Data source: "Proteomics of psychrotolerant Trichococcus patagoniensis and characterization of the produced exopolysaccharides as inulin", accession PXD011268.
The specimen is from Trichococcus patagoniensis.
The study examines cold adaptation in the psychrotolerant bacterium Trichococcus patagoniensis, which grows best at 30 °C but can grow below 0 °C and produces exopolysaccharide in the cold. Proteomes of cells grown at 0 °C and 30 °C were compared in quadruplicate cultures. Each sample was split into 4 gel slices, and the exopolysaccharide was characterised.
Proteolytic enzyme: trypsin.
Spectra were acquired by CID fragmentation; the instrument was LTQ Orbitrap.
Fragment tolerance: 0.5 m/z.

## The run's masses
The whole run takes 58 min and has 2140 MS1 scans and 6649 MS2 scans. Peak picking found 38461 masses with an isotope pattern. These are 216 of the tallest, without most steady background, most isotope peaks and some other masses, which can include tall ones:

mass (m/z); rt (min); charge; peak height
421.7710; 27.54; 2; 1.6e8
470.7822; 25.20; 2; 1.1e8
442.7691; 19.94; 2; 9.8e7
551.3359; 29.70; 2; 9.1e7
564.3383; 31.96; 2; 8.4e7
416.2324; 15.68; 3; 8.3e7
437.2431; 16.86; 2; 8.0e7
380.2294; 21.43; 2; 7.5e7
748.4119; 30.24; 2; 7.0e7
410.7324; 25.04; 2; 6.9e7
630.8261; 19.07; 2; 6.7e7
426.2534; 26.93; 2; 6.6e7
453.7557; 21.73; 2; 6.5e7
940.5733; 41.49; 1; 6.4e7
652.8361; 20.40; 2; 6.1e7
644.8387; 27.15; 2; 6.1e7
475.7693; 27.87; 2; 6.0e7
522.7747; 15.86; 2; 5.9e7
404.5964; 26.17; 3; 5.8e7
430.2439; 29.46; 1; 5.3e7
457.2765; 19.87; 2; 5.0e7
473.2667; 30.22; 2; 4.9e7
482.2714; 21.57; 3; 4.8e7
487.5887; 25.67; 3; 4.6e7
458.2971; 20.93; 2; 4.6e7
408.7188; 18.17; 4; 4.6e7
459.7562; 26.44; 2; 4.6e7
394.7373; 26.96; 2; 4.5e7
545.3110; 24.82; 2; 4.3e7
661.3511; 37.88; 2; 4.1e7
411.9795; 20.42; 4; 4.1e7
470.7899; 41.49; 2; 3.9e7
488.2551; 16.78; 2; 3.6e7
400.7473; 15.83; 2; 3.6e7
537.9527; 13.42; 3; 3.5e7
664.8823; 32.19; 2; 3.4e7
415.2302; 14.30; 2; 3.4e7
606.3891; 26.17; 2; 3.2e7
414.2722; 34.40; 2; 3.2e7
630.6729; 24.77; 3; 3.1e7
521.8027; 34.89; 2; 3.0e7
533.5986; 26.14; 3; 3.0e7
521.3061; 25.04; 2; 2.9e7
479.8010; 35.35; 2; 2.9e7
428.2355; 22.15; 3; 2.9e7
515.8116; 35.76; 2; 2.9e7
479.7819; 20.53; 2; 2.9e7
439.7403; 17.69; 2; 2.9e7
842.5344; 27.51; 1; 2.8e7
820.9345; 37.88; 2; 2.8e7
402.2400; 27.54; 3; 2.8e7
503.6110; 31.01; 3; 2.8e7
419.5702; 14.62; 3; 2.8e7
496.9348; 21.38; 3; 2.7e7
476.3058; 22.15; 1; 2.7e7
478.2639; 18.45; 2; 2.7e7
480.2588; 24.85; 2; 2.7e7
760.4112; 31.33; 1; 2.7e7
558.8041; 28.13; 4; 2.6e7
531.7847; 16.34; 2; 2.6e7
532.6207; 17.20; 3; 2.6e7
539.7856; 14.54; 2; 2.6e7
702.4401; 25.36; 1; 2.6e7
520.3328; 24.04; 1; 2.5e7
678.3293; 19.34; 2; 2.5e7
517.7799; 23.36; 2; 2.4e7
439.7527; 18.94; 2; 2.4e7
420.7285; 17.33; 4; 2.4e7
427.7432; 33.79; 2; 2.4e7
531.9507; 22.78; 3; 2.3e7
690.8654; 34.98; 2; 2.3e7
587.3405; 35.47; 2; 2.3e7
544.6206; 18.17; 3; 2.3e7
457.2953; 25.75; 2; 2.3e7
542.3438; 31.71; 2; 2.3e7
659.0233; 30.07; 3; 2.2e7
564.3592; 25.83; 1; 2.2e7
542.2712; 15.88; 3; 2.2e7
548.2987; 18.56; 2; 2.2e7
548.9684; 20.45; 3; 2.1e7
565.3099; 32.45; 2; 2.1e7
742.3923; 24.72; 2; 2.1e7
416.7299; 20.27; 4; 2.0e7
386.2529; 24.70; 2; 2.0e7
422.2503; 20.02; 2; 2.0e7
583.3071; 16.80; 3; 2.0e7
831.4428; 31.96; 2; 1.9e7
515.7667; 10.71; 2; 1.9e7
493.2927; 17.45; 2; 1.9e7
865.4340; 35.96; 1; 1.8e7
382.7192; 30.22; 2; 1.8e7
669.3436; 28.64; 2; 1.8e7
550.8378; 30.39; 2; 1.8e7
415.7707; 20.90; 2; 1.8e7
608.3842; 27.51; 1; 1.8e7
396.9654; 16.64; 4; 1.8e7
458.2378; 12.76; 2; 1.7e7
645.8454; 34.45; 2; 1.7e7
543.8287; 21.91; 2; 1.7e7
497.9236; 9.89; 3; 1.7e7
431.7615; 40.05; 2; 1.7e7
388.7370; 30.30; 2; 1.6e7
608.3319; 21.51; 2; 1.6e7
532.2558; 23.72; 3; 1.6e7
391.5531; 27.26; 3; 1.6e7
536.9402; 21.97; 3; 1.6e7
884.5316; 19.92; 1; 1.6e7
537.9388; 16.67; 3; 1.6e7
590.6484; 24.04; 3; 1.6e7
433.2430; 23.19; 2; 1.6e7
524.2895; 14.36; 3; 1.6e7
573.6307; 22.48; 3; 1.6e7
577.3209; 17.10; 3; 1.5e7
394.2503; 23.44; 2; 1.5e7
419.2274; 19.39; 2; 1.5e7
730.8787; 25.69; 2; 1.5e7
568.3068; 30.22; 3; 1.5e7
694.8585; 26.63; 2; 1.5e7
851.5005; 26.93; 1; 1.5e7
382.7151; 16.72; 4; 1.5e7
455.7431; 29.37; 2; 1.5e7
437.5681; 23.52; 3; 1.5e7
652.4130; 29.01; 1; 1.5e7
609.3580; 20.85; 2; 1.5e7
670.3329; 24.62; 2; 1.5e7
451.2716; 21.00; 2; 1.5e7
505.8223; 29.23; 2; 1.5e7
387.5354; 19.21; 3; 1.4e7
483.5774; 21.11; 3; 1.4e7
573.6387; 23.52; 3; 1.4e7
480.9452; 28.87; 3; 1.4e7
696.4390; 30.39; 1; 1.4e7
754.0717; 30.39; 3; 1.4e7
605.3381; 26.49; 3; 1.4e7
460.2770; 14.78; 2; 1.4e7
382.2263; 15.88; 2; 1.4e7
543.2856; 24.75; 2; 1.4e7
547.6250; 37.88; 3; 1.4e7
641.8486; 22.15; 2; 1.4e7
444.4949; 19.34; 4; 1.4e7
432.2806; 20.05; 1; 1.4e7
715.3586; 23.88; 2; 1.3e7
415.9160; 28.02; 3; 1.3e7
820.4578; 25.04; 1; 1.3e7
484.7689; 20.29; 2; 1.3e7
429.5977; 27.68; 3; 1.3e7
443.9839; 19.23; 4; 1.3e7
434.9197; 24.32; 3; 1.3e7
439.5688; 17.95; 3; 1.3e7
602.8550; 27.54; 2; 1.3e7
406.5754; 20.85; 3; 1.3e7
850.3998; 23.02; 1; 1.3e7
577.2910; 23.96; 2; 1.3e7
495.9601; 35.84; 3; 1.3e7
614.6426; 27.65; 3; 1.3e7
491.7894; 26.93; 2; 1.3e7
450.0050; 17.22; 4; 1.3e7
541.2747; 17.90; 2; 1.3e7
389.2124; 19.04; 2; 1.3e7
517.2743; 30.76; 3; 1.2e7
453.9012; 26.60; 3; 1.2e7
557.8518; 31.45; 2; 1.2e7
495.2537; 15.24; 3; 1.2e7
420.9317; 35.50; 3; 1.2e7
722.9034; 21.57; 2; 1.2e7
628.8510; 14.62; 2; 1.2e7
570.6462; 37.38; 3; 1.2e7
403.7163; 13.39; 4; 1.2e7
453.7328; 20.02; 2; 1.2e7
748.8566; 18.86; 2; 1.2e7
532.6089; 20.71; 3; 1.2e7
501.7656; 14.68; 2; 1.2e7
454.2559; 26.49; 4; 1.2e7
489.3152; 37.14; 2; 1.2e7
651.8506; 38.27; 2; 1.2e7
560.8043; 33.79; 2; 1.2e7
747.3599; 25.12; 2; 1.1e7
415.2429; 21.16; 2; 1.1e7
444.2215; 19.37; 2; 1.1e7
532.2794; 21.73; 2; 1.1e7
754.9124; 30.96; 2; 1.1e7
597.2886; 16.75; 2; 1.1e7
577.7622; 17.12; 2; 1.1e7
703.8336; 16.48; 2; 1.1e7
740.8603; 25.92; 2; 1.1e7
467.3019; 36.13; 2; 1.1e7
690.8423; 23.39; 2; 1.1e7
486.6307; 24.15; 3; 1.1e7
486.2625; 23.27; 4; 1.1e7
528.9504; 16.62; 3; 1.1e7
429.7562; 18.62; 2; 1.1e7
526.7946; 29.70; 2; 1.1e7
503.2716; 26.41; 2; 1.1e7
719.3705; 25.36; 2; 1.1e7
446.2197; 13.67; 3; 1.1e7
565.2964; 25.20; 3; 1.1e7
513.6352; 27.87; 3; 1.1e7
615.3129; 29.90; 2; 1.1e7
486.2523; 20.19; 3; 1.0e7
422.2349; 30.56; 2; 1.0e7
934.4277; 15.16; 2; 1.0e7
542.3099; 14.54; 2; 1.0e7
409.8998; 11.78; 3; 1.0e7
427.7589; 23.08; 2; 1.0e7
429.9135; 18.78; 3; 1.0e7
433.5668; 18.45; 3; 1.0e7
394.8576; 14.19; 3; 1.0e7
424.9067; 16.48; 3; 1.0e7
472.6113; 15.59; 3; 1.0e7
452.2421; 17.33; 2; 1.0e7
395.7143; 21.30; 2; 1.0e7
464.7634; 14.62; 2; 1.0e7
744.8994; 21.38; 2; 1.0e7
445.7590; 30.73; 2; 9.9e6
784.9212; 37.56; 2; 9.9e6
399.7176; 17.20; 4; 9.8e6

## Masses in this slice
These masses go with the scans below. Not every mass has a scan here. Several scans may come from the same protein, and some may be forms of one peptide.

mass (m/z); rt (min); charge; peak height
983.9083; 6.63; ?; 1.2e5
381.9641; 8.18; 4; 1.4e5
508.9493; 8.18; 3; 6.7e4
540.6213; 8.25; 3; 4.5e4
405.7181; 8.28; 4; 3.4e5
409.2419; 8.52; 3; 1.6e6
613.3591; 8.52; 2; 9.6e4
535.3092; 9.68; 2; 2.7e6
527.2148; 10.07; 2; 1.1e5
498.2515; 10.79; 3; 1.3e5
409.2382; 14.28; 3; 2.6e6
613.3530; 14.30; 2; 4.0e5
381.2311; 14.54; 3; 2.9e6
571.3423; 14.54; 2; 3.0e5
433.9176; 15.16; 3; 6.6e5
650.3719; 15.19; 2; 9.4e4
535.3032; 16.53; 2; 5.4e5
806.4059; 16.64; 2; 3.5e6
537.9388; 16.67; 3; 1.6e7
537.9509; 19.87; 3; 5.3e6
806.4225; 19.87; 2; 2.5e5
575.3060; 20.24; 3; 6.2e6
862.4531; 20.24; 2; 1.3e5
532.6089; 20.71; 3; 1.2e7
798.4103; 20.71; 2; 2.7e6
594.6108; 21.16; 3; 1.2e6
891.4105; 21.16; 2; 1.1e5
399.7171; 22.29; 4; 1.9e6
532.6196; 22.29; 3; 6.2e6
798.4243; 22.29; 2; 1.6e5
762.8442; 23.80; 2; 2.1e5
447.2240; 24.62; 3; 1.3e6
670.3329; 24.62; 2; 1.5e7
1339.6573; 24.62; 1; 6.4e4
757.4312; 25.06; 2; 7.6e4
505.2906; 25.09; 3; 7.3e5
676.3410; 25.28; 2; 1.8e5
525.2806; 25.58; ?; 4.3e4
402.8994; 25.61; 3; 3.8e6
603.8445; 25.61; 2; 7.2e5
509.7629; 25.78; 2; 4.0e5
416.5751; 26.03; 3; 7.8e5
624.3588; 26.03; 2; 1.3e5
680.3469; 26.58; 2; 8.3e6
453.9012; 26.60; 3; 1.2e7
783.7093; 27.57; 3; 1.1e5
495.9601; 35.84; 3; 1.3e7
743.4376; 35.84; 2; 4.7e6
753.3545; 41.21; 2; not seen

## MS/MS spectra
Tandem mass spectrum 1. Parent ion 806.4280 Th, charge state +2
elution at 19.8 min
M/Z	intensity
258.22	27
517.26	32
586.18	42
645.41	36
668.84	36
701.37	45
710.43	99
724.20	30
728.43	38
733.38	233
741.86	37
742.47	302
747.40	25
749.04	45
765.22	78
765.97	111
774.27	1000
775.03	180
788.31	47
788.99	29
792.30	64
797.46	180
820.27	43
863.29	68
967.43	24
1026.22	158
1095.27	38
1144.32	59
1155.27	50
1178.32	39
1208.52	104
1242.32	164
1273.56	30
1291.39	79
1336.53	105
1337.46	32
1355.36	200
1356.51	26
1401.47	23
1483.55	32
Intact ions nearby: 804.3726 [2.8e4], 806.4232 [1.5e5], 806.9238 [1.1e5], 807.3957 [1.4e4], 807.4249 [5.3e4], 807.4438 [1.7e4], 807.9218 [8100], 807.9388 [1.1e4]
Proposed peptide: KKLSEYAM[+15.9949]QLQEK, very high, 99%
Source protein: Small ribosomal subunit protein uS4 (rpsD, A0A2T5IR70)
Fragment annotation: 517.26 is y4 | 586.18 is b5 | 733.38 is b12^2+ or y12-H2O^2+ | 742.47 is y12^2+ | 749.04 is b6 | 774.27 is y6-H2O | 797.46 is p-H2O^2+ | 820.27 is b7 | 863.29 is y7 | 967.43 is b8 | 1026.22 is y8 | 1095.27 is b9 | 1155.27 is y9 | 1208.52 is b10 | 1242.32 is y10 | 1336.53 is b11 | 1355.36 is y11 | 1356.51 is y11 isotope | 1483.55 is y12

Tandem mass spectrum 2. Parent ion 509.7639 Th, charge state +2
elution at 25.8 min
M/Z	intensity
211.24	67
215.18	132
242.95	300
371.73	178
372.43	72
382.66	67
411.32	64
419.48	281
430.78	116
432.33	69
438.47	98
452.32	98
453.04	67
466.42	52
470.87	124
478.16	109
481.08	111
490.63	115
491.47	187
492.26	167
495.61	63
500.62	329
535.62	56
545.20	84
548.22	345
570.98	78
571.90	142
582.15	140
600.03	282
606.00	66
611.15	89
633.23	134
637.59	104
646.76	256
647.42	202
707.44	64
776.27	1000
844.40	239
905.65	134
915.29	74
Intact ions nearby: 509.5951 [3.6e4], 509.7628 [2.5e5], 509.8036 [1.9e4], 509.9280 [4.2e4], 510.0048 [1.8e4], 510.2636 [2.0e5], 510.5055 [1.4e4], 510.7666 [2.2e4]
Proposed peptide: IEEVEPFR, very high, 99%
Source protein: Ribosome maturation factor RimM (rimM, A0A2T5IAE2)
Fragment annotation: 215.18 is a2 | 242.95 is b2 | 500.62 is p-H2O^2+ | 548.22 is y4 | 582.15 is b5-H2O | 600.03 is b5 | 647.42 is y5 | 776.27 is y6 | 844.40 is b7

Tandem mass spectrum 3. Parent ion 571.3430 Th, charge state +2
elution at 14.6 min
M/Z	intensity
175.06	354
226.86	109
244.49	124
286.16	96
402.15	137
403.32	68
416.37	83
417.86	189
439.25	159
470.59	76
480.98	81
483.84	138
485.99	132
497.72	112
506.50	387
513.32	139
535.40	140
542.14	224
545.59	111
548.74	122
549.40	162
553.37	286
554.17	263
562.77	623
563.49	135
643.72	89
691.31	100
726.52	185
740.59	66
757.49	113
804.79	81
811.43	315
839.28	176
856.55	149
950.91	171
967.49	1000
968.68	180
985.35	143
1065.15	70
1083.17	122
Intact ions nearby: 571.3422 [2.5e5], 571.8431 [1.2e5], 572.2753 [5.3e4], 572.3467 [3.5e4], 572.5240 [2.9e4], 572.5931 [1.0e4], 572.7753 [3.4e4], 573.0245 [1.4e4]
Proposed peptide: REVNLNIKR, very high, 99%
Source protein: Small ribosomal subunit protein uS13 (rpsM, A0A2T5IP93)
Fragment annotation: 175.06 is y1 | 286.16 is b2 | 416.37 is y3 | 513.32 is y4-NH3 | 562.77 is p-H2O^2+ | 726.52 is b6 | 740.59 is y6-NH3 | 757.49 is y6 | 811.43 is a7 | 839.28 is b7 | 856.55 is y7 | 967.49 is b8 | 968.68 is b8 isotope | 985.35 is y8

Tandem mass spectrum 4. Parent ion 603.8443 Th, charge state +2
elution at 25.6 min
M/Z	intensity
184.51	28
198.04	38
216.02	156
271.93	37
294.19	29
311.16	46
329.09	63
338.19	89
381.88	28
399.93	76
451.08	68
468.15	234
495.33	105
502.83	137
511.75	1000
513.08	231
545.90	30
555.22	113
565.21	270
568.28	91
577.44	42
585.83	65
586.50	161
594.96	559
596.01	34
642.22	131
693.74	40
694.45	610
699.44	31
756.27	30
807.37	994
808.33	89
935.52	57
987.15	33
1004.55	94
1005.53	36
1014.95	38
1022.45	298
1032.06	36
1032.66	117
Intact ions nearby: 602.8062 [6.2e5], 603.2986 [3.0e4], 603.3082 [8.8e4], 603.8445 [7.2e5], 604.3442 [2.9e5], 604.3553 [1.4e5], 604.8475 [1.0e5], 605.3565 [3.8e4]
Proposed peptide: ALSKLENLYR, very high, 99%
Source protein: Nitrogen fixation NifU-like protein (C8U37_1129, A0A2T5IIX1)
Fragment annotation: 271.93 is b3 | 338.19 is y2 | 451.08 is y3 | 468.15 is y7^2+ | 495.33 is b5-H2O | 502.83 is y8-H2O^2+ | 511.75 is y8^2+ | 513.08 is b5 | 565.21 is y4 | 568.28 is y9^2+ | 594.96 is p-H2O^2+ | 642.22 is b6 | 694.45 is y5 | 756.27 is b7 | 807.37 is y6 | 808.33 is y6 isotope | 935.52 is y7 | 1004.55 is y8-H2O or a9 | 1022.45 is y8 | 1032.66 is b9

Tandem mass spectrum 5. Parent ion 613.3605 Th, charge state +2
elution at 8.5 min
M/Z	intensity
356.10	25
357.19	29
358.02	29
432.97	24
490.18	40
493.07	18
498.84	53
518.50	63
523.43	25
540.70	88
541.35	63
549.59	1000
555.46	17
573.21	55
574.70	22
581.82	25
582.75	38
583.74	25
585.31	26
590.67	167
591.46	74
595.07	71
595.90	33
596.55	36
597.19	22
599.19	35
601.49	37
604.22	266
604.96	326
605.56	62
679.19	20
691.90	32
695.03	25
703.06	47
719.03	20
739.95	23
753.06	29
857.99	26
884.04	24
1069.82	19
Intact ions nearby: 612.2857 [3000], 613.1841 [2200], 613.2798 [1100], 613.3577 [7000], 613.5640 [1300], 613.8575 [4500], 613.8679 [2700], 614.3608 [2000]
Proposed peptide: RGLPVRGQNTK, very high, 98%
Source protein: Small ribosomal subunit protein uS13 (rpsM, A0A2T5IP93)
Fragment annotation: 490.18 is y4 | 523.43 is b5 | 540.70 is b10^2+ | 604.22 is p-H2O^2+

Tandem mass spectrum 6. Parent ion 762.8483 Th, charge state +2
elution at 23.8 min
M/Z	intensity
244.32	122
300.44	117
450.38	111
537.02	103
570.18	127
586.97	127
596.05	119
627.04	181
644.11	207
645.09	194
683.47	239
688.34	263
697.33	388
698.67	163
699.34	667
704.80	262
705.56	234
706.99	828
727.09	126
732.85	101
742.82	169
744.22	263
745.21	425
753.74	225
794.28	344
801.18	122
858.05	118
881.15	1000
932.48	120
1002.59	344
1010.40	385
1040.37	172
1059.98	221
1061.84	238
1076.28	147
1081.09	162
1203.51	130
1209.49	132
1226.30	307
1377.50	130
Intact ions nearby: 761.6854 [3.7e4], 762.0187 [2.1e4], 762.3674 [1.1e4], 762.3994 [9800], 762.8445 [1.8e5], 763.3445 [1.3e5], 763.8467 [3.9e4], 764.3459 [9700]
Proposed peptide: GEEQAESPHEGEIL, high, 90%
Source protein: Nitrogen fixation NifU-like protein (C8U37_1129, A0A2T5IIX1)
Fragment annotation: 627.04 is b6-NH3 | 644.11 is b6 | 697.33 is y6 | 753.74 is p-H2O^2+ | 794.28 is y7 | 881.15 is y8 | 1010.40 is y9 | 1076.28 is b10-H2O | 1209.49 is y11

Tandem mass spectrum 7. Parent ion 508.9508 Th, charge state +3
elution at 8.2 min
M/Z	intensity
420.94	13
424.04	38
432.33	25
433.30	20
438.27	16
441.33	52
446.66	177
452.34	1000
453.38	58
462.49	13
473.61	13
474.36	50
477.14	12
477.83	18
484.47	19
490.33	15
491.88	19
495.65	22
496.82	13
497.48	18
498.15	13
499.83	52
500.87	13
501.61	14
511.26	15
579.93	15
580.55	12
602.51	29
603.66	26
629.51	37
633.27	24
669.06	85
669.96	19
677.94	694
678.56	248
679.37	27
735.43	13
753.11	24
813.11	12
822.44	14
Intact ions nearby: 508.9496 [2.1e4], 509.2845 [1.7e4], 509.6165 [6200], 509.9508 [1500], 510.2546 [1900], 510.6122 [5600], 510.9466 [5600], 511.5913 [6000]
Proposed peptide: GLPVRGQNTKNNAR, very high, 99%
Source protein: Small ribosomal subunit protein uS13 (rpsM, A0A2T5IP93)
Fragment annotation: 446.66 is y12-H2O^3+ or y12-NH3^3+ | 452.34 is y12^3+ | 474.36 is y4 | 602.51 is y5 | 629.51 is y11^2+ | 669.06 is y12-H2O^2+ | 677.94 is y12^2+

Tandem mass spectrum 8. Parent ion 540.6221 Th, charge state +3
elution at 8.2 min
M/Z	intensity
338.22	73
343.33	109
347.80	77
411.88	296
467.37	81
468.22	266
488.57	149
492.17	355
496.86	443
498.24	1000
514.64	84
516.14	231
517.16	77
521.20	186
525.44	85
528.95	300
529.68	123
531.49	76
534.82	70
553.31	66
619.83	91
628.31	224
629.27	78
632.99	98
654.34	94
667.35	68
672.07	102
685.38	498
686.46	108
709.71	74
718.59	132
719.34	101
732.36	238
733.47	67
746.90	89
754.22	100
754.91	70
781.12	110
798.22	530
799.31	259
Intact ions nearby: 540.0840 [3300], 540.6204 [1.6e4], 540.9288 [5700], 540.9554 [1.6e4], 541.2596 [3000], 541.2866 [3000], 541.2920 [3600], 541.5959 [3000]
Proposed peptide: RPYVPGQHGPNNRK, high, 90%
Source protein: Small ribosomal subunit protein uS4 (rpsD, A0A2T5IR70)
Fragment annotation: 343.33 is y6^2+ | 411.88 is y7^2+ | 468.22 is b8^2+ | 492.17 is b13^3+ | 496.86 is b9^2+ | 498.24 is b4-H2O | 516.14 is b4 | 517.16 is b4 isotope | 534.82 is p-H2O^3+ | 628.31 is y5 | 629.27 is y5 isotope | 667.35 is y6-H2O | 685.38 is y6 | 686.46 is y6 isotope | 732.36 is y13^2+ | 798.22 is b7 | 799.31 is b7 isotope

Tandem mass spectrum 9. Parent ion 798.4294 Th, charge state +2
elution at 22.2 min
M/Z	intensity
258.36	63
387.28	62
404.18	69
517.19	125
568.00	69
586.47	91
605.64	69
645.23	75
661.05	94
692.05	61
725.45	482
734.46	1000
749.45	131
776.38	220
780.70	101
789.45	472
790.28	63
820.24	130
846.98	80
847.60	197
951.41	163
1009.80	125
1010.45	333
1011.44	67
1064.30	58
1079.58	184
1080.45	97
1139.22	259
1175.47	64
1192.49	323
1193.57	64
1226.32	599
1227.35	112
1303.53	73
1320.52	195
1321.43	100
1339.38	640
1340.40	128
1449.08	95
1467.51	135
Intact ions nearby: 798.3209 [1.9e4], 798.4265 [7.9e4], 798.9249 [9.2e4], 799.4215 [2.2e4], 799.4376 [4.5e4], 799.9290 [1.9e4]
Relative to scan 1, this peptide measures about 16.00 Da lighter. The peaks in common include scan 1's b5, b6, b7 and y4. Shifted by that mass: scan 1's b8 to 951.41, b9 to 1079.58, b10 to 1192.49, b11 to 1320.52, y7 to 847.60.
Proposed peptide: KKLSEYAMQLQEK, very high, 99%
Source protein: Small ribosomal subunit protein uS4 (rpsD, A0A2T5IR70)
Fragment annotation: 404.18 is y3 | 517.19 is y4 | 568.00 is b5-H2O | 586.47 is b5 | 645.23 is y5 | 661.05 is b11^2+ or y11-H2O^2+ | 725.45 is b12^2+ or y12-H2O^2+ | 734.46 is y12^2+ | 749.45 is b6 | 776.38 is y6 | 789.45 is p-H2O^2+ | 820.24 is b7 | 847.60 is y7 | 951.41 is b8 | 1010.45 is y8 | 1011.44 is y8 isotope | 1079.58 is b9 | 1080.45 is b9 isotope | 1139.22 is y9 | 1175.47 is b10-NH3 | 1192.49 is b10 | 1193.57 is b10 isotope | 1226.32 is y10 | 1227.35 is y10 isotope | 1303.53 is b11-NH3 | 1320.52 is b11 | 1321.43 is b11 isotope | 1339.38 is y11 | 1340.40 is y11 isotope | 1467.51 is y12

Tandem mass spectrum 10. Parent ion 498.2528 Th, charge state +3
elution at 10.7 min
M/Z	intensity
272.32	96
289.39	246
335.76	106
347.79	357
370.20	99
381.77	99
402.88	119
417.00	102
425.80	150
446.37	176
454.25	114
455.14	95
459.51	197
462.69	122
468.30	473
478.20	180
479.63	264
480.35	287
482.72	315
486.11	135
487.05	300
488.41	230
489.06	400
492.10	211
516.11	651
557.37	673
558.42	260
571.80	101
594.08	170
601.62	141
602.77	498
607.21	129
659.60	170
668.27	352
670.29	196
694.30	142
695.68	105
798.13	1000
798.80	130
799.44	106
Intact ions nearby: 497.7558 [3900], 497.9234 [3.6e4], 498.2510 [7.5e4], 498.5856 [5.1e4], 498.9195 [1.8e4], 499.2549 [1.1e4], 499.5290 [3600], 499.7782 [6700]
Proposed peptide: RPYVPGQHGPNNR isolated at M+1, low, 40% or RPYVPGQ[+0.9840]HGPNNR, very low, 35% or RPYVPGQHGPN[+0.9840]NR, very low, 15%
Source protein: Small ribosomal subunit protein uS4 (rpsD, A0A2T5IR70)
Fragment annotation for the leading candidate: 335.76 is b6^2+ | 347.79 is y6^2+ | 417.00 is b3 | 468.30 is b8^2+ | 489.06 is y9^2+ | 492.10 is p-H2O^3+ | 516.11 is b4 | 557.37 is y5 | 558.42 is y5 isotope | 602.77 is b11^2+ | 668.27 is y12^2+ | 670.29 is b6 | 694.30 is y6 | 798.13 is b7

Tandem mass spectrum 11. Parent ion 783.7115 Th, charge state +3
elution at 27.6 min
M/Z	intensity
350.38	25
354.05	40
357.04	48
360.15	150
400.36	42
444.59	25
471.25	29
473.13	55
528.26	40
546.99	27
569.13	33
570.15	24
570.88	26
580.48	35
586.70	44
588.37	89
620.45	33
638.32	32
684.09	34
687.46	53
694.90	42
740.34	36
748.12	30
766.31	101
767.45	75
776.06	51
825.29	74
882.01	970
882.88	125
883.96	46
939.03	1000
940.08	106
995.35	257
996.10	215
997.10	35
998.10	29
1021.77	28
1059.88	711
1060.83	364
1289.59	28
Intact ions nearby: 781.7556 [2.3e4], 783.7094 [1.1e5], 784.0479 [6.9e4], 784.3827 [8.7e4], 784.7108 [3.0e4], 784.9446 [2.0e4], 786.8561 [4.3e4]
Proposed peptide: TEEINPQYSQEELENIKER, high, 90%
Source protein: Metal-sulfur cluster biosynthetic enzyme (C8U37_1265, A0A2T5IAD0)
Fragment annotation: 360.15 is b3 | 473.13 is b4 | 528.26 is y4-NH3 | 580.48 is y9^2+ | 588.37 is y14^3+ | 882.01 is y14^2+ | 939.03 is y15^2+ | 995.35 is y16^2+ | 1059.88 is y17^2+

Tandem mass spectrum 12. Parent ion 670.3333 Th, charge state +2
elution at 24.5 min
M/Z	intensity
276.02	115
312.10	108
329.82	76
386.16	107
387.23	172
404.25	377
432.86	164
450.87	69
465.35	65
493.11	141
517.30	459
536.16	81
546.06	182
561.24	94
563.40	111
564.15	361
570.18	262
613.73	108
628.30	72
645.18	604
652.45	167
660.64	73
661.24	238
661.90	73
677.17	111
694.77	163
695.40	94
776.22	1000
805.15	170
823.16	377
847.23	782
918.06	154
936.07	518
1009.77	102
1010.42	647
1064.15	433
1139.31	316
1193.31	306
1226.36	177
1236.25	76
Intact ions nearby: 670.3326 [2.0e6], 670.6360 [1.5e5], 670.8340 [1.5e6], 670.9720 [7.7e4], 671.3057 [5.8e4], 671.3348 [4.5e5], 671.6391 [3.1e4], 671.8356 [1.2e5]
Against scan 9, the neutral mass is about 256.19 Da lighter. The peaks in common include scan 9's y3, y4, y5, y6, y7, y8, y9 and y10. Shifted by that mass: scan 9's b5 to 329.82 (b3 here), b6 to 493.11 (b4 here), b7 to 564.15 (b5 here), b9 to 823.16 (b7 here), b10 to 936.07 (b8 here).
Proposed peptide: LSEYAMQLQEK, very high, 99%
Source protein: Small ribosomal subunit protein uS4 (rpsD, A0A2T5IR70)
Fragment annotation: 276.02 is y2 | 312.10 is b3-H2O | 329.82 is b3 | 386.16 is y3-H2O | 404.25 is y3 | 493.11 is b4 | 517.30 is y4 | 536.16 is a5 | 546.06 is b5-H2O | 561.24 is y9-H2O^2+ | 564.15 is b5 | 570.18 is y9^2+ | 613.73 is y10^2+ | 628.30 is y5-NH3 | 645.18 is y5 | 661.24 is p-H2O^2+ | 677.17 is b6-H2O | 776.22 is y6 | 805.15 is b7-H2O | 823.16 is b7 | 847.23 is y7 | 936.07 is b8 | 1010.42 is y8 | 1064.15 is b9 | 1139.31 is y9 | 1193.31 is b10 | 1226.36 is y10

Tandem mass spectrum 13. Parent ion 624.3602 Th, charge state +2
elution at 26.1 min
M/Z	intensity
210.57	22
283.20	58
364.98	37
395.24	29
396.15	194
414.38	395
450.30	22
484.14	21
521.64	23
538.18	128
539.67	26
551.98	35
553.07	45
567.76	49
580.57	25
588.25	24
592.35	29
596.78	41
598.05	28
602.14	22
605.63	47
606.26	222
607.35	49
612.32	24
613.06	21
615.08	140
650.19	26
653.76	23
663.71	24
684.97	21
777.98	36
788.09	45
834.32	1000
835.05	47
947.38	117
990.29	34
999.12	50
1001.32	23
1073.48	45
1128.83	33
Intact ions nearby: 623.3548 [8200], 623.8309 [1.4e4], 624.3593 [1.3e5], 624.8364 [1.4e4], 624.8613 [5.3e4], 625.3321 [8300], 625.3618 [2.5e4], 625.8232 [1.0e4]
Proposed peptide: ATKLPSTGGFLR, high, 90%
Source protein: Uncharacterized protein YaaQ (C8U37_11619, A0A2T5IFQ5)
Fragment annotation: 283.20 is b3-H2O | 396.15 is b4-H2O | 414.38 is b4 | 538.18 is y10^2+ | 615.08 is p-H2O^2+ | 650.19 is y6 | 834.32 is y8 | 947.38 is y9 | 1073.48 is b11

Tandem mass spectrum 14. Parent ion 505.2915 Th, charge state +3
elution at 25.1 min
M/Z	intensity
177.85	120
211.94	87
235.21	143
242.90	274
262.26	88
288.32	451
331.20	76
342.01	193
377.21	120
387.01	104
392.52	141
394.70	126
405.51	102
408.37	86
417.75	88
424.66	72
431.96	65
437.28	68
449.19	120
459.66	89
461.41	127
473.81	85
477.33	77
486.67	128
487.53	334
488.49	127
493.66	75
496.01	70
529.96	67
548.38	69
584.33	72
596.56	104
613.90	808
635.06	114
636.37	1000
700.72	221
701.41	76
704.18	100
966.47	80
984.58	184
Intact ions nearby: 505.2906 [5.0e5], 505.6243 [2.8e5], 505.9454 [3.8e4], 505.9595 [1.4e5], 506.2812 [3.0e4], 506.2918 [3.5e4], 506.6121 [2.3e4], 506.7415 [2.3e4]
Proposed peptide: IEVDKLKVEGDLR, high, 90%
Source protein: Small ribosomal subunit protein uS13 (rpsM, A0A2T5IP93)
Fragment annotation: 242.90 is b2 | 288.32 is y2 | 342.01 is b3 | 424.66 is y11^3+ | 613.90 is b11^2+ | 636.37 is y11^2+ | 700.72 is y12^2+

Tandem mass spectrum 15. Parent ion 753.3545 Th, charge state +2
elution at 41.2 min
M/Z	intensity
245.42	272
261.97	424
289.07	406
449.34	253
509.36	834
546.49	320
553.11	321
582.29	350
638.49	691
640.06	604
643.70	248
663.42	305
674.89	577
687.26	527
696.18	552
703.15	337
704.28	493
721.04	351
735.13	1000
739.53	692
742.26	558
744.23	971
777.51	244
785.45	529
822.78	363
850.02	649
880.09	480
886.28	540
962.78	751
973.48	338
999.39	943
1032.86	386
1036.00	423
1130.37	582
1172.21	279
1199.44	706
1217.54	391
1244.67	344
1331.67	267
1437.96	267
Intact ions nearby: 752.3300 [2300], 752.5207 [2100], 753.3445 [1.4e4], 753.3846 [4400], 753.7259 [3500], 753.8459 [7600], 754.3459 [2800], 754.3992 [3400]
Proposed peptide: NFNMLTFEGYNR, high, 90%
Source protein: Ribosome maturation factor RimM (rimM, A0A2T5IAE2)
Fragment annotation: 261.97 is b2 | 289.07 is y2 | 509.36 is y4 | 696.18 is y11^2+ | 744.23 is p-H2O^2+ | 785.45 is y6 | 886.28 is y7 | 999.39 is y8 | 1130.37 is y9 | 1199.44 is b10-H2O | 1217.54 is b10 | 1244.67 is y10 | 1331.67 is b11

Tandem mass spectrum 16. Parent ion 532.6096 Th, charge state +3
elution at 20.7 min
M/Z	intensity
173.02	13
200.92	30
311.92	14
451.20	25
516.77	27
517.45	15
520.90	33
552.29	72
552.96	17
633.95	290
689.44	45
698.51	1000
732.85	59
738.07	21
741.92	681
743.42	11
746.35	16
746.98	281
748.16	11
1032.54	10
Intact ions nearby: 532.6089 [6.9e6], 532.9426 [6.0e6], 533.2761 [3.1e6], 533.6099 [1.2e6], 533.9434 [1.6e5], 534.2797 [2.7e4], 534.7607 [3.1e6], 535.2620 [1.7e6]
Compared with scan 12, the neutral mass is about 256.15 Da heavier. Moved by the same mass, divided by the ion's charge: that scan's y6 to 1032.54 (y8 here), y9^2+ to 698.51 (y11^2+ here), y10^2+ to 741.92 (y12^2+ here).
Proposed peptide: LSEYAMQLQEKQK, very high, 99%
Source protein: Small ribosomal subunit protein uS4 (rpsD, A0A2T5IR70)
Fragment annotation: 200.92 is b2 | 451.20 is y7^2+ | 516.77 is y8^2+ | 552.29 is y9^2+ | 633.95 is y10^2+ | 689.44 is y11-H2O^2+ | 698.51 is y11^2+ | 732.85 is y12-H2O^2+ | 741.92 is y12^2+ | 1032.54 is y8

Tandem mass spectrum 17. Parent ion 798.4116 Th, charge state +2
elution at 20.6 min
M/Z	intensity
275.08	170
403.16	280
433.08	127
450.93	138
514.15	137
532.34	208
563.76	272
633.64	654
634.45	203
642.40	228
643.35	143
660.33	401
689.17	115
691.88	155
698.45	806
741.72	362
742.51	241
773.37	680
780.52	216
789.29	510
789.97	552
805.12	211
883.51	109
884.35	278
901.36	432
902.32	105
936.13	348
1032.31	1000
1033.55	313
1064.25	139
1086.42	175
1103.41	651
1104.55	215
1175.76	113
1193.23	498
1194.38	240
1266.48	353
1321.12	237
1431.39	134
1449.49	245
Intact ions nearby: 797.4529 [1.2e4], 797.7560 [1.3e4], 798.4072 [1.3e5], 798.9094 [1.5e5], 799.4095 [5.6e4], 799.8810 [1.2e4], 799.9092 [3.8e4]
Same neutral mass as scan 16, in a different charge state and at about the same time. The peaks in common include scan 16's y8, y10^2+, y11^2+ and y12^2+.
Proposed peptide: LSEYAMQLQEKQK, very high, 99%
Source protein: Small ribosomal subunit protein uS4 (rpsD, A0A2T5IR70)
Fragment annotation: 275.08 is y2 | 403.16 is y3 | 514.15 is y4-H2O | 532.34 is y4 | 633.64 is y10^2+ | 660.33 is y5 | 689.17 is y11-H2O^2+ | 698.45 is y11^2+ | 741.72 is y12^2+ | 773.37 is y6 | 789.29 is p-H2O^2+ | 805.12 is b7-H2O | 884.35 is y7-NH3 | 901.36 is y7 | 902.32 is y7 isotope | 936.13 is b8 | 1032.31 is y8 | 1064.25 is b9 | 1086.42 is y9-NH3 | 1103.41 is y9 | 1104.55 is y9 isotope | 1193.23 is b10 | 1194.38 is b10 isotope | 1266.48 is y10 | 1431.39 is b12-H2O | 1449.49 is b12

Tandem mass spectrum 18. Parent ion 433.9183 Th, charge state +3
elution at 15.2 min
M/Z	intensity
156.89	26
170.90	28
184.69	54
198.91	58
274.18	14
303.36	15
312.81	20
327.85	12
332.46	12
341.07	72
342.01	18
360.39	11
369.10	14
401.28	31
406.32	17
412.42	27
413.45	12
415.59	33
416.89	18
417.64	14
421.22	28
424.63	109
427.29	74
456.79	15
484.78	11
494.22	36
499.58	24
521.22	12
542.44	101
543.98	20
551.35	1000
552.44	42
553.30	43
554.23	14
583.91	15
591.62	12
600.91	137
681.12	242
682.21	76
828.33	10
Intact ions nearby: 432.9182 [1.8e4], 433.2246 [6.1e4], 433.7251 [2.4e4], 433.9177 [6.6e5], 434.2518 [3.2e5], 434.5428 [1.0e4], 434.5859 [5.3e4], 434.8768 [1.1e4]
Proposed peptide: VVNTQGLKGEVR, very high, 99%
Source protein: Ribosome maturation factor RimM (rimM, A0A2T5IAE2)
Fragment annotation: 170.90 is a2 | 198.91 is b2 | 494.22 is y9^2+ | 551.35 is y10^2+ | 600.91 is y11^2+

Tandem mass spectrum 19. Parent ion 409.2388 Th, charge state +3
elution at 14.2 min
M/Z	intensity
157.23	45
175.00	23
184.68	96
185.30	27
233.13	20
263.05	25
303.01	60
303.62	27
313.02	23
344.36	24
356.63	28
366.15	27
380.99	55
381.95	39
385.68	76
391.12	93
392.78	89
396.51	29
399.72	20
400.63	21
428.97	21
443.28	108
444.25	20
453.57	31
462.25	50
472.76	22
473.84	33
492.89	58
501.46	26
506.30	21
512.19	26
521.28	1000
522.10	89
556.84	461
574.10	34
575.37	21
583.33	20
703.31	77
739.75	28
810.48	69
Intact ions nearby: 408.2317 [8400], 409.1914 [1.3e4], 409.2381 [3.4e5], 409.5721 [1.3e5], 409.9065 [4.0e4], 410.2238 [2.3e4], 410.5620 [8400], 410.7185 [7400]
Proposed peptide: IAGVDVPRDKR, very high, 99%
Source protein: Small ribosomal subunit protein uS13 (rpsM, A0A2T5IP93)
Fragment annotation: 175.00 is y1 | 184.68 is b2 | 303.01 is y2 | 385.68 is y6^2+ | 443.28 is y7^2+ | 462.25 is b9^2+ | 492.89 is y8^2+ | 521.28 is y9^2+ | 556.84 is y10^2+ | 574.10 is y4

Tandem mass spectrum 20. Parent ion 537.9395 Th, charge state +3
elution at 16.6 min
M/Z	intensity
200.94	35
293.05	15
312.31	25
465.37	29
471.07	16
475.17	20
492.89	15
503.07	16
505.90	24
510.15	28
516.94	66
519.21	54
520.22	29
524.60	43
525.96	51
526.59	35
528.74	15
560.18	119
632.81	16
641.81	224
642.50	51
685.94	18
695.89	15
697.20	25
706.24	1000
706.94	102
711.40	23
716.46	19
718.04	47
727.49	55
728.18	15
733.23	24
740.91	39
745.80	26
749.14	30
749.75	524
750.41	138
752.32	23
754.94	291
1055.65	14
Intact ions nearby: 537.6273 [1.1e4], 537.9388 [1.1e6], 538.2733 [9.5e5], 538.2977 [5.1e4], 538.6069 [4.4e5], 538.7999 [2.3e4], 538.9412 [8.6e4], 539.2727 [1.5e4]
Relative to scan 17, the neutral mass is about 15.99 Da heavier. Moved by the same mass, divided by the ion's charge: scan 17's y10^2+ to 641.81, y11^2+ to 706.24, y12^2+ to 749.75.
Proposed peptide: LSEYAM[+15.9949]QLQEKQK, very high, 99%
Source protein: Small ribosomal subunit protein uS4 (rpsD, A0A2T5IR70)
Fragment annotation: 200.94 is b2 | 475.17 is b4-H2O | 560.18 is y9^2+ | 641.81 is y10^2+ | 706.24 is y11^2+ | 711.40 is b6 | 733.23 is b12^2+ | 740.91 is y12-H2O^2+ | 749.75 is y12^2+

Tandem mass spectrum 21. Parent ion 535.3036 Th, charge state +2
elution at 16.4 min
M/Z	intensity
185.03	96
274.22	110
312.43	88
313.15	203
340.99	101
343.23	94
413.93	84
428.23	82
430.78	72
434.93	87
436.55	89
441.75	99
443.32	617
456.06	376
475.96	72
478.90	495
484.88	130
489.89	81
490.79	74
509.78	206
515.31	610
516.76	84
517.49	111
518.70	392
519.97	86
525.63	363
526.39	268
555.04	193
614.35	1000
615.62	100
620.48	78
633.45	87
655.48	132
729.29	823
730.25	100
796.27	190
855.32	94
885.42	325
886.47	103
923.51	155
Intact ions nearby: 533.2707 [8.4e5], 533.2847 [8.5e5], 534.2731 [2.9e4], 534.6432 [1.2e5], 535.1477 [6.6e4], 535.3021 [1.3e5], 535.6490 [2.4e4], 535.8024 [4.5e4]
Compared with scan 19, this peptide measures about 156.10 Da lighter. The peaks in common include that scan's b2. Shifted by that mass, divided by the ion's charge: scan 19's y9^2+ to 443.32 (y8^2+ here), y10^2+ to 478.90 (y9^2+ here).
Proposed peptide: IAGVDVPRDK, very high, 99%
Source protein: Small ribosomal subunit protein uS13 (rpsM, A0A2T5IP93)
Fragment annotation: 185.03 is b2 | 313.15 is a4 | 340.99 is b4 | 443.32 is y8^2+ | 456.06 is b5 | 478.90 is y9^2+ | 515.31 is y4 | 555.04 is b6 | 614.35 is y5 | 729.29 is y6 | 730.25 is y6 isotope | 885.42 is y8 | 886.47 is y8 isotope | 923.51 is b9

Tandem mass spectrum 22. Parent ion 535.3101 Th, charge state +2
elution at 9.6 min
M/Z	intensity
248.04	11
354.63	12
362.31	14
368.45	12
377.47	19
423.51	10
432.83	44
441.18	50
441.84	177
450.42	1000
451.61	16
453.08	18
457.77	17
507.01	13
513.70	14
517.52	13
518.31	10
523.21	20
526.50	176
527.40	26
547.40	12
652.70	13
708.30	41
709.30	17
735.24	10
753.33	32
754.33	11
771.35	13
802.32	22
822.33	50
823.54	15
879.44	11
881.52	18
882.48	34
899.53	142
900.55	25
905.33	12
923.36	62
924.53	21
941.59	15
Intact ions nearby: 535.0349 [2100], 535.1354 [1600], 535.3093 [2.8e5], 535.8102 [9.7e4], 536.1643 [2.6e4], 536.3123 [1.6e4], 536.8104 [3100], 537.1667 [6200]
Proposed peptide: GLPVRGQNTK, very high, 99%
Source protein: Small ribosomal subunit protein uS13 (rpsM, A0A2T5IP93)
Fragment annotation: 441.18 is y8-H2O^2+ | 450.42 is y8^2+ | 526.50 is p-H2O^2+ | 708.30 is b7 | 709.30 is b7 isotope | 802.32 is y7 | 822.33 is b8 | 882.48 is y8-NH3 | 899.53 is y8 | 900.55 is y8 isotope | 923.36 is b9 | 924.53 is b9 isotope

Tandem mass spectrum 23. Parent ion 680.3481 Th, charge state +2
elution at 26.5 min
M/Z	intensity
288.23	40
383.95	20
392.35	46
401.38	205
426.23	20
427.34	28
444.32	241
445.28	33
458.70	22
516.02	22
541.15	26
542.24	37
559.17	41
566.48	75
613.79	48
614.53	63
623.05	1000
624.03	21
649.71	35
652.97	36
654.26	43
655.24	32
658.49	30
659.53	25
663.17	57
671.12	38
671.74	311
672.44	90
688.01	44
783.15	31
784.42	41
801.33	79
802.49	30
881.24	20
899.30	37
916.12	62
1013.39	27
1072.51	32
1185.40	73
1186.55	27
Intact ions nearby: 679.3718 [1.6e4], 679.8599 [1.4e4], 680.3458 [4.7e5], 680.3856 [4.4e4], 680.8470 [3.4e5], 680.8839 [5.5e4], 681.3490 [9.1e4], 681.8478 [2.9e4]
Proposed peptide: DLTNDELDRIR, very high, 99%
Source protein: Small ribosomal subunit protein uS13 (rpsM, A0A2T5IP93)
Fragment annotation: 288.23 is y2 | 401.38 is y6^2+ | 444.32 is y3 | 445.28 is y3 isotope | 623.05 is y10^2+ | 654.26 is y5-H2O | 671.74 is p-H2O^2+ | 672.44 is y5 | 688.01 is b6 | 1013.39 is y8-NH3 | 1072.51 is b9 | 1185.40 is b10 | 1186.55 is b10 isotope

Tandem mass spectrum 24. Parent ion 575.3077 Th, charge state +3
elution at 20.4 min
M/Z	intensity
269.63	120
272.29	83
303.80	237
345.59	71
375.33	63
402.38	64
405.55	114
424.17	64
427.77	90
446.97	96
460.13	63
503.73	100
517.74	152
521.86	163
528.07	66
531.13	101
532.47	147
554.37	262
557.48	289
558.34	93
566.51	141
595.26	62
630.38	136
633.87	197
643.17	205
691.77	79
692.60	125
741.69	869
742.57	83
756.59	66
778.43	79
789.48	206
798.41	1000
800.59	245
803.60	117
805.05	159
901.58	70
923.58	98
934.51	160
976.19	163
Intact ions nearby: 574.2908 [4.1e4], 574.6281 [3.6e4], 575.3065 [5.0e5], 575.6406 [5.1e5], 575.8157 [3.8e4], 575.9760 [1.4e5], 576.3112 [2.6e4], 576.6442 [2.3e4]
Relative to scan 17, this peptide measures about 128.09 Da heavier. Shared peaks include scan 17's y4, y7, y10^2+ and y12^2+.
Proposed peptide: KLSEYAMQLQEKQK, very high, 99%
Source protein: Small ribosomal subunit protein uS4 (rpsD, A0A2T5IR70)
Fragment annotation: 532.47 is y4 | 633.87 is y10^2+ | 741.69 is y12^2+ | 789.48 is b13^2+ or y13-H2O^2+ | 798.41 is y13^2+ | 901.58 is y7

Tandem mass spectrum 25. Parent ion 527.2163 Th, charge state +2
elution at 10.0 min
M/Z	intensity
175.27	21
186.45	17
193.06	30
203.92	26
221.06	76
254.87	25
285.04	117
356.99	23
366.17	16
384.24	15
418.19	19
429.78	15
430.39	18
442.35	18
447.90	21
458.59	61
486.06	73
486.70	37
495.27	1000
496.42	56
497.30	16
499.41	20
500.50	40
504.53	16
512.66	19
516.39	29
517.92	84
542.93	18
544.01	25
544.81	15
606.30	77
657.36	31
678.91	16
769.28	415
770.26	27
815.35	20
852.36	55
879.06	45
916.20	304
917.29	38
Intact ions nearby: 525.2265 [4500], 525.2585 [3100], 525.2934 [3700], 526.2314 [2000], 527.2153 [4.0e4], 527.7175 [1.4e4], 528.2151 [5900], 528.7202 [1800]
Proposed peptide: HM[+15.9949]YGMNER, very high, 99%
Source protein: Small ribosomal subunit protein uS4 (rpsD, A0A2T5IR70)
Fragment annotation: 175.27 is y1 | 285.04 is b2 | 418.19 is y3 | 458.59 is y7^2+ | 517.92 is p-H2O^2+ | 606.30 is y5 | 769.28 is y6 | 770.26 is y6 isotope | 916.20 is y7 | 917.29 is y7 isotope

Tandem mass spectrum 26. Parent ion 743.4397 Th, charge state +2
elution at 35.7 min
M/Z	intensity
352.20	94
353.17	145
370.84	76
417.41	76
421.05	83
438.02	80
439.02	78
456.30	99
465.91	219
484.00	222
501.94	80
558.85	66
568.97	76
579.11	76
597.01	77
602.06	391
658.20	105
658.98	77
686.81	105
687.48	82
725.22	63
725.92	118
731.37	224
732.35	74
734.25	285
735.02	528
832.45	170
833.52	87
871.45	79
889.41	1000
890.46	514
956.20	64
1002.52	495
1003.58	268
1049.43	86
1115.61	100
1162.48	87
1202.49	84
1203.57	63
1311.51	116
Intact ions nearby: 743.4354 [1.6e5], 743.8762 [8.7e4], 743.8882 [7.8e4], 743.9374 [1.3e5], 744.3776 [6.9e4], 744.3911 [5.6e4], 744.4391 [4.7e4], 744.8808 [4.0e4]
Proposed peptide: LGISLLGTGKELER, very high, 99%
Source protein: Small ribosomal subunit protein uS4 (rpsD, A0A2T5IR70)
Fragment annotation: 353.17 is b4-H2O | 456.30 is a5 | 501.94 is y9^2+ | 602.06 is y11^2+ | 658.20 is y12^2+ | 686.81 is y13^2+ | 731.37 is y6 | 732.35 is y6 isotope | 734.25 is p-H2O^2+ | 832.45 is y7 | 833.52 is y7 isotope | 871.45 is y8-H2O | 889.41 is y8 | 890.46 is y8 isotope | 1002.52 is y9 | 1003.58 is y9 isotope | 1115.61 is y10 | 1202.49 is y11 | 1203.57 is y11 isotope

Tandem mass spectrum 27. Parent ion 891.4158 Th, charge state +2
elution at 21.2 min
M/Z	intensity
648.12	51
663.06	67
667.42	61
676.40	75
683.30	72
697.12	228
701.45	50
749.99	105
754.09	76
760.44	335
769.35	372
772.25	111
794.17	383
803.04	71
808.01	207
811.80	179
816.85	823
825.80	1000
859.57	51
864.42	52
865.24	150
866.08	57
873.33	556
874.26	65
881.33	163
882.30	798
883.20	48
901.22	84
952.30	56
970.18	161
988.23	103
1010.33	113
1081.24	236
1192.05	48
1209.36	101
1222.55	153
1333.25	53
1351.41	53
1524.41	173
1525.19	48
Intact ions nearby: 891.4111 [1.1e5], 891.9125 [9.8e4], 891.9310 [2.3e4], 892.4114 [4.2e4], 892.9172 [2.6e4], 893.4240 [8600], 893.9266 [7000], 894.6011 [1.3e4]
Compared with scan 6, the neutral mass is about 257.13 Da heavier. Shared peaks include scan 6's y6, y7, y8, y9 and y11. Moved by the same mass: that scan's b6 to 901.22 (b8 here).
Proposed peptide: EKGEEQAESPHEGEIL, very high, 99%
Source protein: Nitrogen fixation NifU-like protein (C8U37_1129, A0A2T5IIX1)
Fragment annotation: 683.30 is b6-H2O | 697.12 is y6 | 754.09 is b7-H2O | 769.35 is b14^2+ | 772.25 is b7 | 794.17 is y7 | 825.80 is b15^2+ | 881.33 is y8 | 882.30 is p-H2O^2+ | 901.22 is b8 | 970.18 is b9-H2O | 988.23 is b9 | 1010.33 is y9 | 1081.24 is y10 | 1209.36 is y11 | 1222.55 is b11 | 1333.25 is b12-H2O | 1351.41 is b12 | 1524.41 is y14

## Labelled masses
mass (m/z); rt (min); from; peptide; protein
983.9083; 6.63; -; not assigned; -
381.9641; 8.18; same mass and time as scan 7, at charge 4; GLPVRGQNTKNNAR; rpsM
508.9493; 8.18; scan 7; GLPVRGQNTKNNAR; rpsM
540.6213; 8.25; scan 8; RPYVPGQHGPNNRK; rpsD
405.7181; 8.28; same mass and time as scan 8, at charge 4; RPYVPGQHGPNNRK; rpsD
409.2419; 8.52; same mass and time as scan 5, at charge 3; RGLPVRGQNTK; rpsM
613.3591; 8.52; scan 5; RGLPVRGQNTK; rpsM
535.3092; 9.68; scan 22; GLPVRGQNTK; rpsM
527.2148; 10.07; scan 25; HM[+15.9949]YGMNER; rpsD
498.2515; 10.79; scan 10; RPYVPGQHGPNNR isolated at M+1 (modification uncertain); rpsD
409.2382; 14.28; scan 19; IAGVDVPRDKR; rpsM
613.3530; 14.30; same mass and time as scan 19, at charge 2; IAGVDVPRDKR; rpsM
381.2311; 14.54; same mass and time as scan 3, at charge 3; REVNLNIKR; rpsM
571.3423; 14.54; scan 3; REVNLNIKR; rpsM
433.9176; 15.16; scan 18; VVNTQGLKGEVR; rimM
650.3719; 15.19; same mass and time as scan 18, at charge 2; VVNTQGLKGEVR; rimM
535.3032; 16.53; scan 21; IAGVDVPRDK; rpsM
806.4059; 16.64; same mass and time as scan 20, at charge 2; LSEYAM[+15.9949]QLQEKQK; rpsD
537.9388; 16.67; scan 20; LSEYAM[+15.9949]QLQEKQK; rpsD
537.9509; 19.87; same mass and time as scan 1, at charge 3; KKLSEYAM[+15.9949]QLQEK; rpsD
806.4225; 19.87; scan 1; KKLSEYAM[+15.9949]QLQEK; rpsD
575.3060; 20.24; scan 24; KLSEYAMQLQEKQK; rpsD
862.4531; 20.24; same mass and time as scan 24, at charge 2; KLSEYAMQLQEKQK; rpsD
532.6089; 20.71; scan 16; LSEYAMQLQEKQK; rpsD
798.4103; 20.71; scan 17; LSEYAMQLQEKQK; rpsD
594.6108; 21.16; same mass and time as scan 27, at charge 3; EKGEEQAESPHEGEIL; Nitrogen fixation NifU-like protein (A0A2T5IIX1)
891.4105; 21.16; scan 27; EKGEEQAESPHEGEIL; Nitrogen fixation NifU-like protein (A0A2T5IIX1)
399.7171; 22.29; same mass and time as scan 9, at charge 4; KKLSEYAMQLQEK; rpsD
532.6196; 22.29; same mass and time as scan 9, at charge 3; KKLSEYAMQLQEK; rpsD
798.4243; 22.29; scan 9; KKLSEYAMQLQEK; rpsD
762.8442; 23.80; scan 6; GEEQAESPHEGEIL; Nitrogen fixation NifU-like protein (A0A2T5IIX1)
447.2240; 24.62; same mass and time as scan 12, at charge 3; LSEYAMQLQEK; rpsD
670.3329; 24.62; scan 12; LSEYAMQLQEK; rpsD
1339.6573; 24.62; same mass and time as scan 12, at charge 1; LSEYAMQLQEK; rpsD
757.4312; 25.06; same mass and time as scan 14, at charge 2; IEVDKLKVEGDLR; rpsM
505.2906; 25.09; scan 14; IEVDKLKVEGDLR; rpsM
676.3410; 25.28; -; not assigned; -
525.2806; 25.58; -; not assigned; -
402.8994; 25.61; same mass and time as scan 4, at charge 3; ALSKLENLYR; Nitrogen fixation NifU-like protein (A0A2T5IIX1)
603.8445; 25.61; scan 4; ALSKLENLYR; Nitrogen fixation NifU-like protein (A0A2T5IIX1)
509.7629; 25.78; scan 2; IEEVEPFR; rimM
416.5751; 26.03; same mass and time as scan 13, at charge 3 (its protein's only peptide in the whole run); ATKLPSTGGFLR; Uncharacterized protein YaaQ (A0A2T5IFQ5) (rests on one peptide)
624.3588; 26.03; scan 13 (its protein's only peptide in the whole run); ATKLPSTGGFLR; Uncharacterized protein YaaQ (A0A2T5IFQ5) (rests on one peptide)
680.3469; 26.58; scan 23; DLTNDELDRIR; rpsM
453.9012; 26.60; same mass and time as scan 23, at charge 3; DLTNDELDRIR; rpsM
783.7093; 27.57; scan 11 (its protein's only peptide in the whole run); TEEINPQYSQEELENIKER; Metal-sulfur cluster biosynthetic enzyme (A0A2T5IAD0) (rests on one peptide)
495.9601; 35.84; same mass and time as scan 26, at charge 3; LGISLLGTGKELER; rpsD
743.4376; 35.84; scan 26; LGISLLGTGKELER; rpsD
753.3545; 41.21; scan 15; NFNMLTFEGYNR; rimM

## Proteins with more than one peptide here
- Scans 1, 8, 9, 10, 12, 16, 17, 20, 24, 25 and 26: 8 peptides of Small ribosomal subunit protein uS4 (rpsD, A0A2T5IR70). These scans cover residues 15-56 and 59-66 of its 203 residues.
- Scans 2, 15 and 18: 3 peptides of Ribosome maturation factor RimM (rimM, A0A2T5IAE2). These scans cover residues 10-21 and 61-80 of its 171 residues.
- Scans 3, 5, 7, 14, 19, 21, 22 and 23: 8 peptides of Small ribosomal subunit protein uS13 (rpsM, A0A2T5IP93). These scans cover residues 4-14, 47-79 and 93-107 of its 121 residues.
- Scans 4, 6 and 27: 3 peptides of Nitrogen fixation NifU-like protein (C8U37_1129, A0A2T5IIX1). These scans cover residues 2-11 and 146-161 of its 161 residues.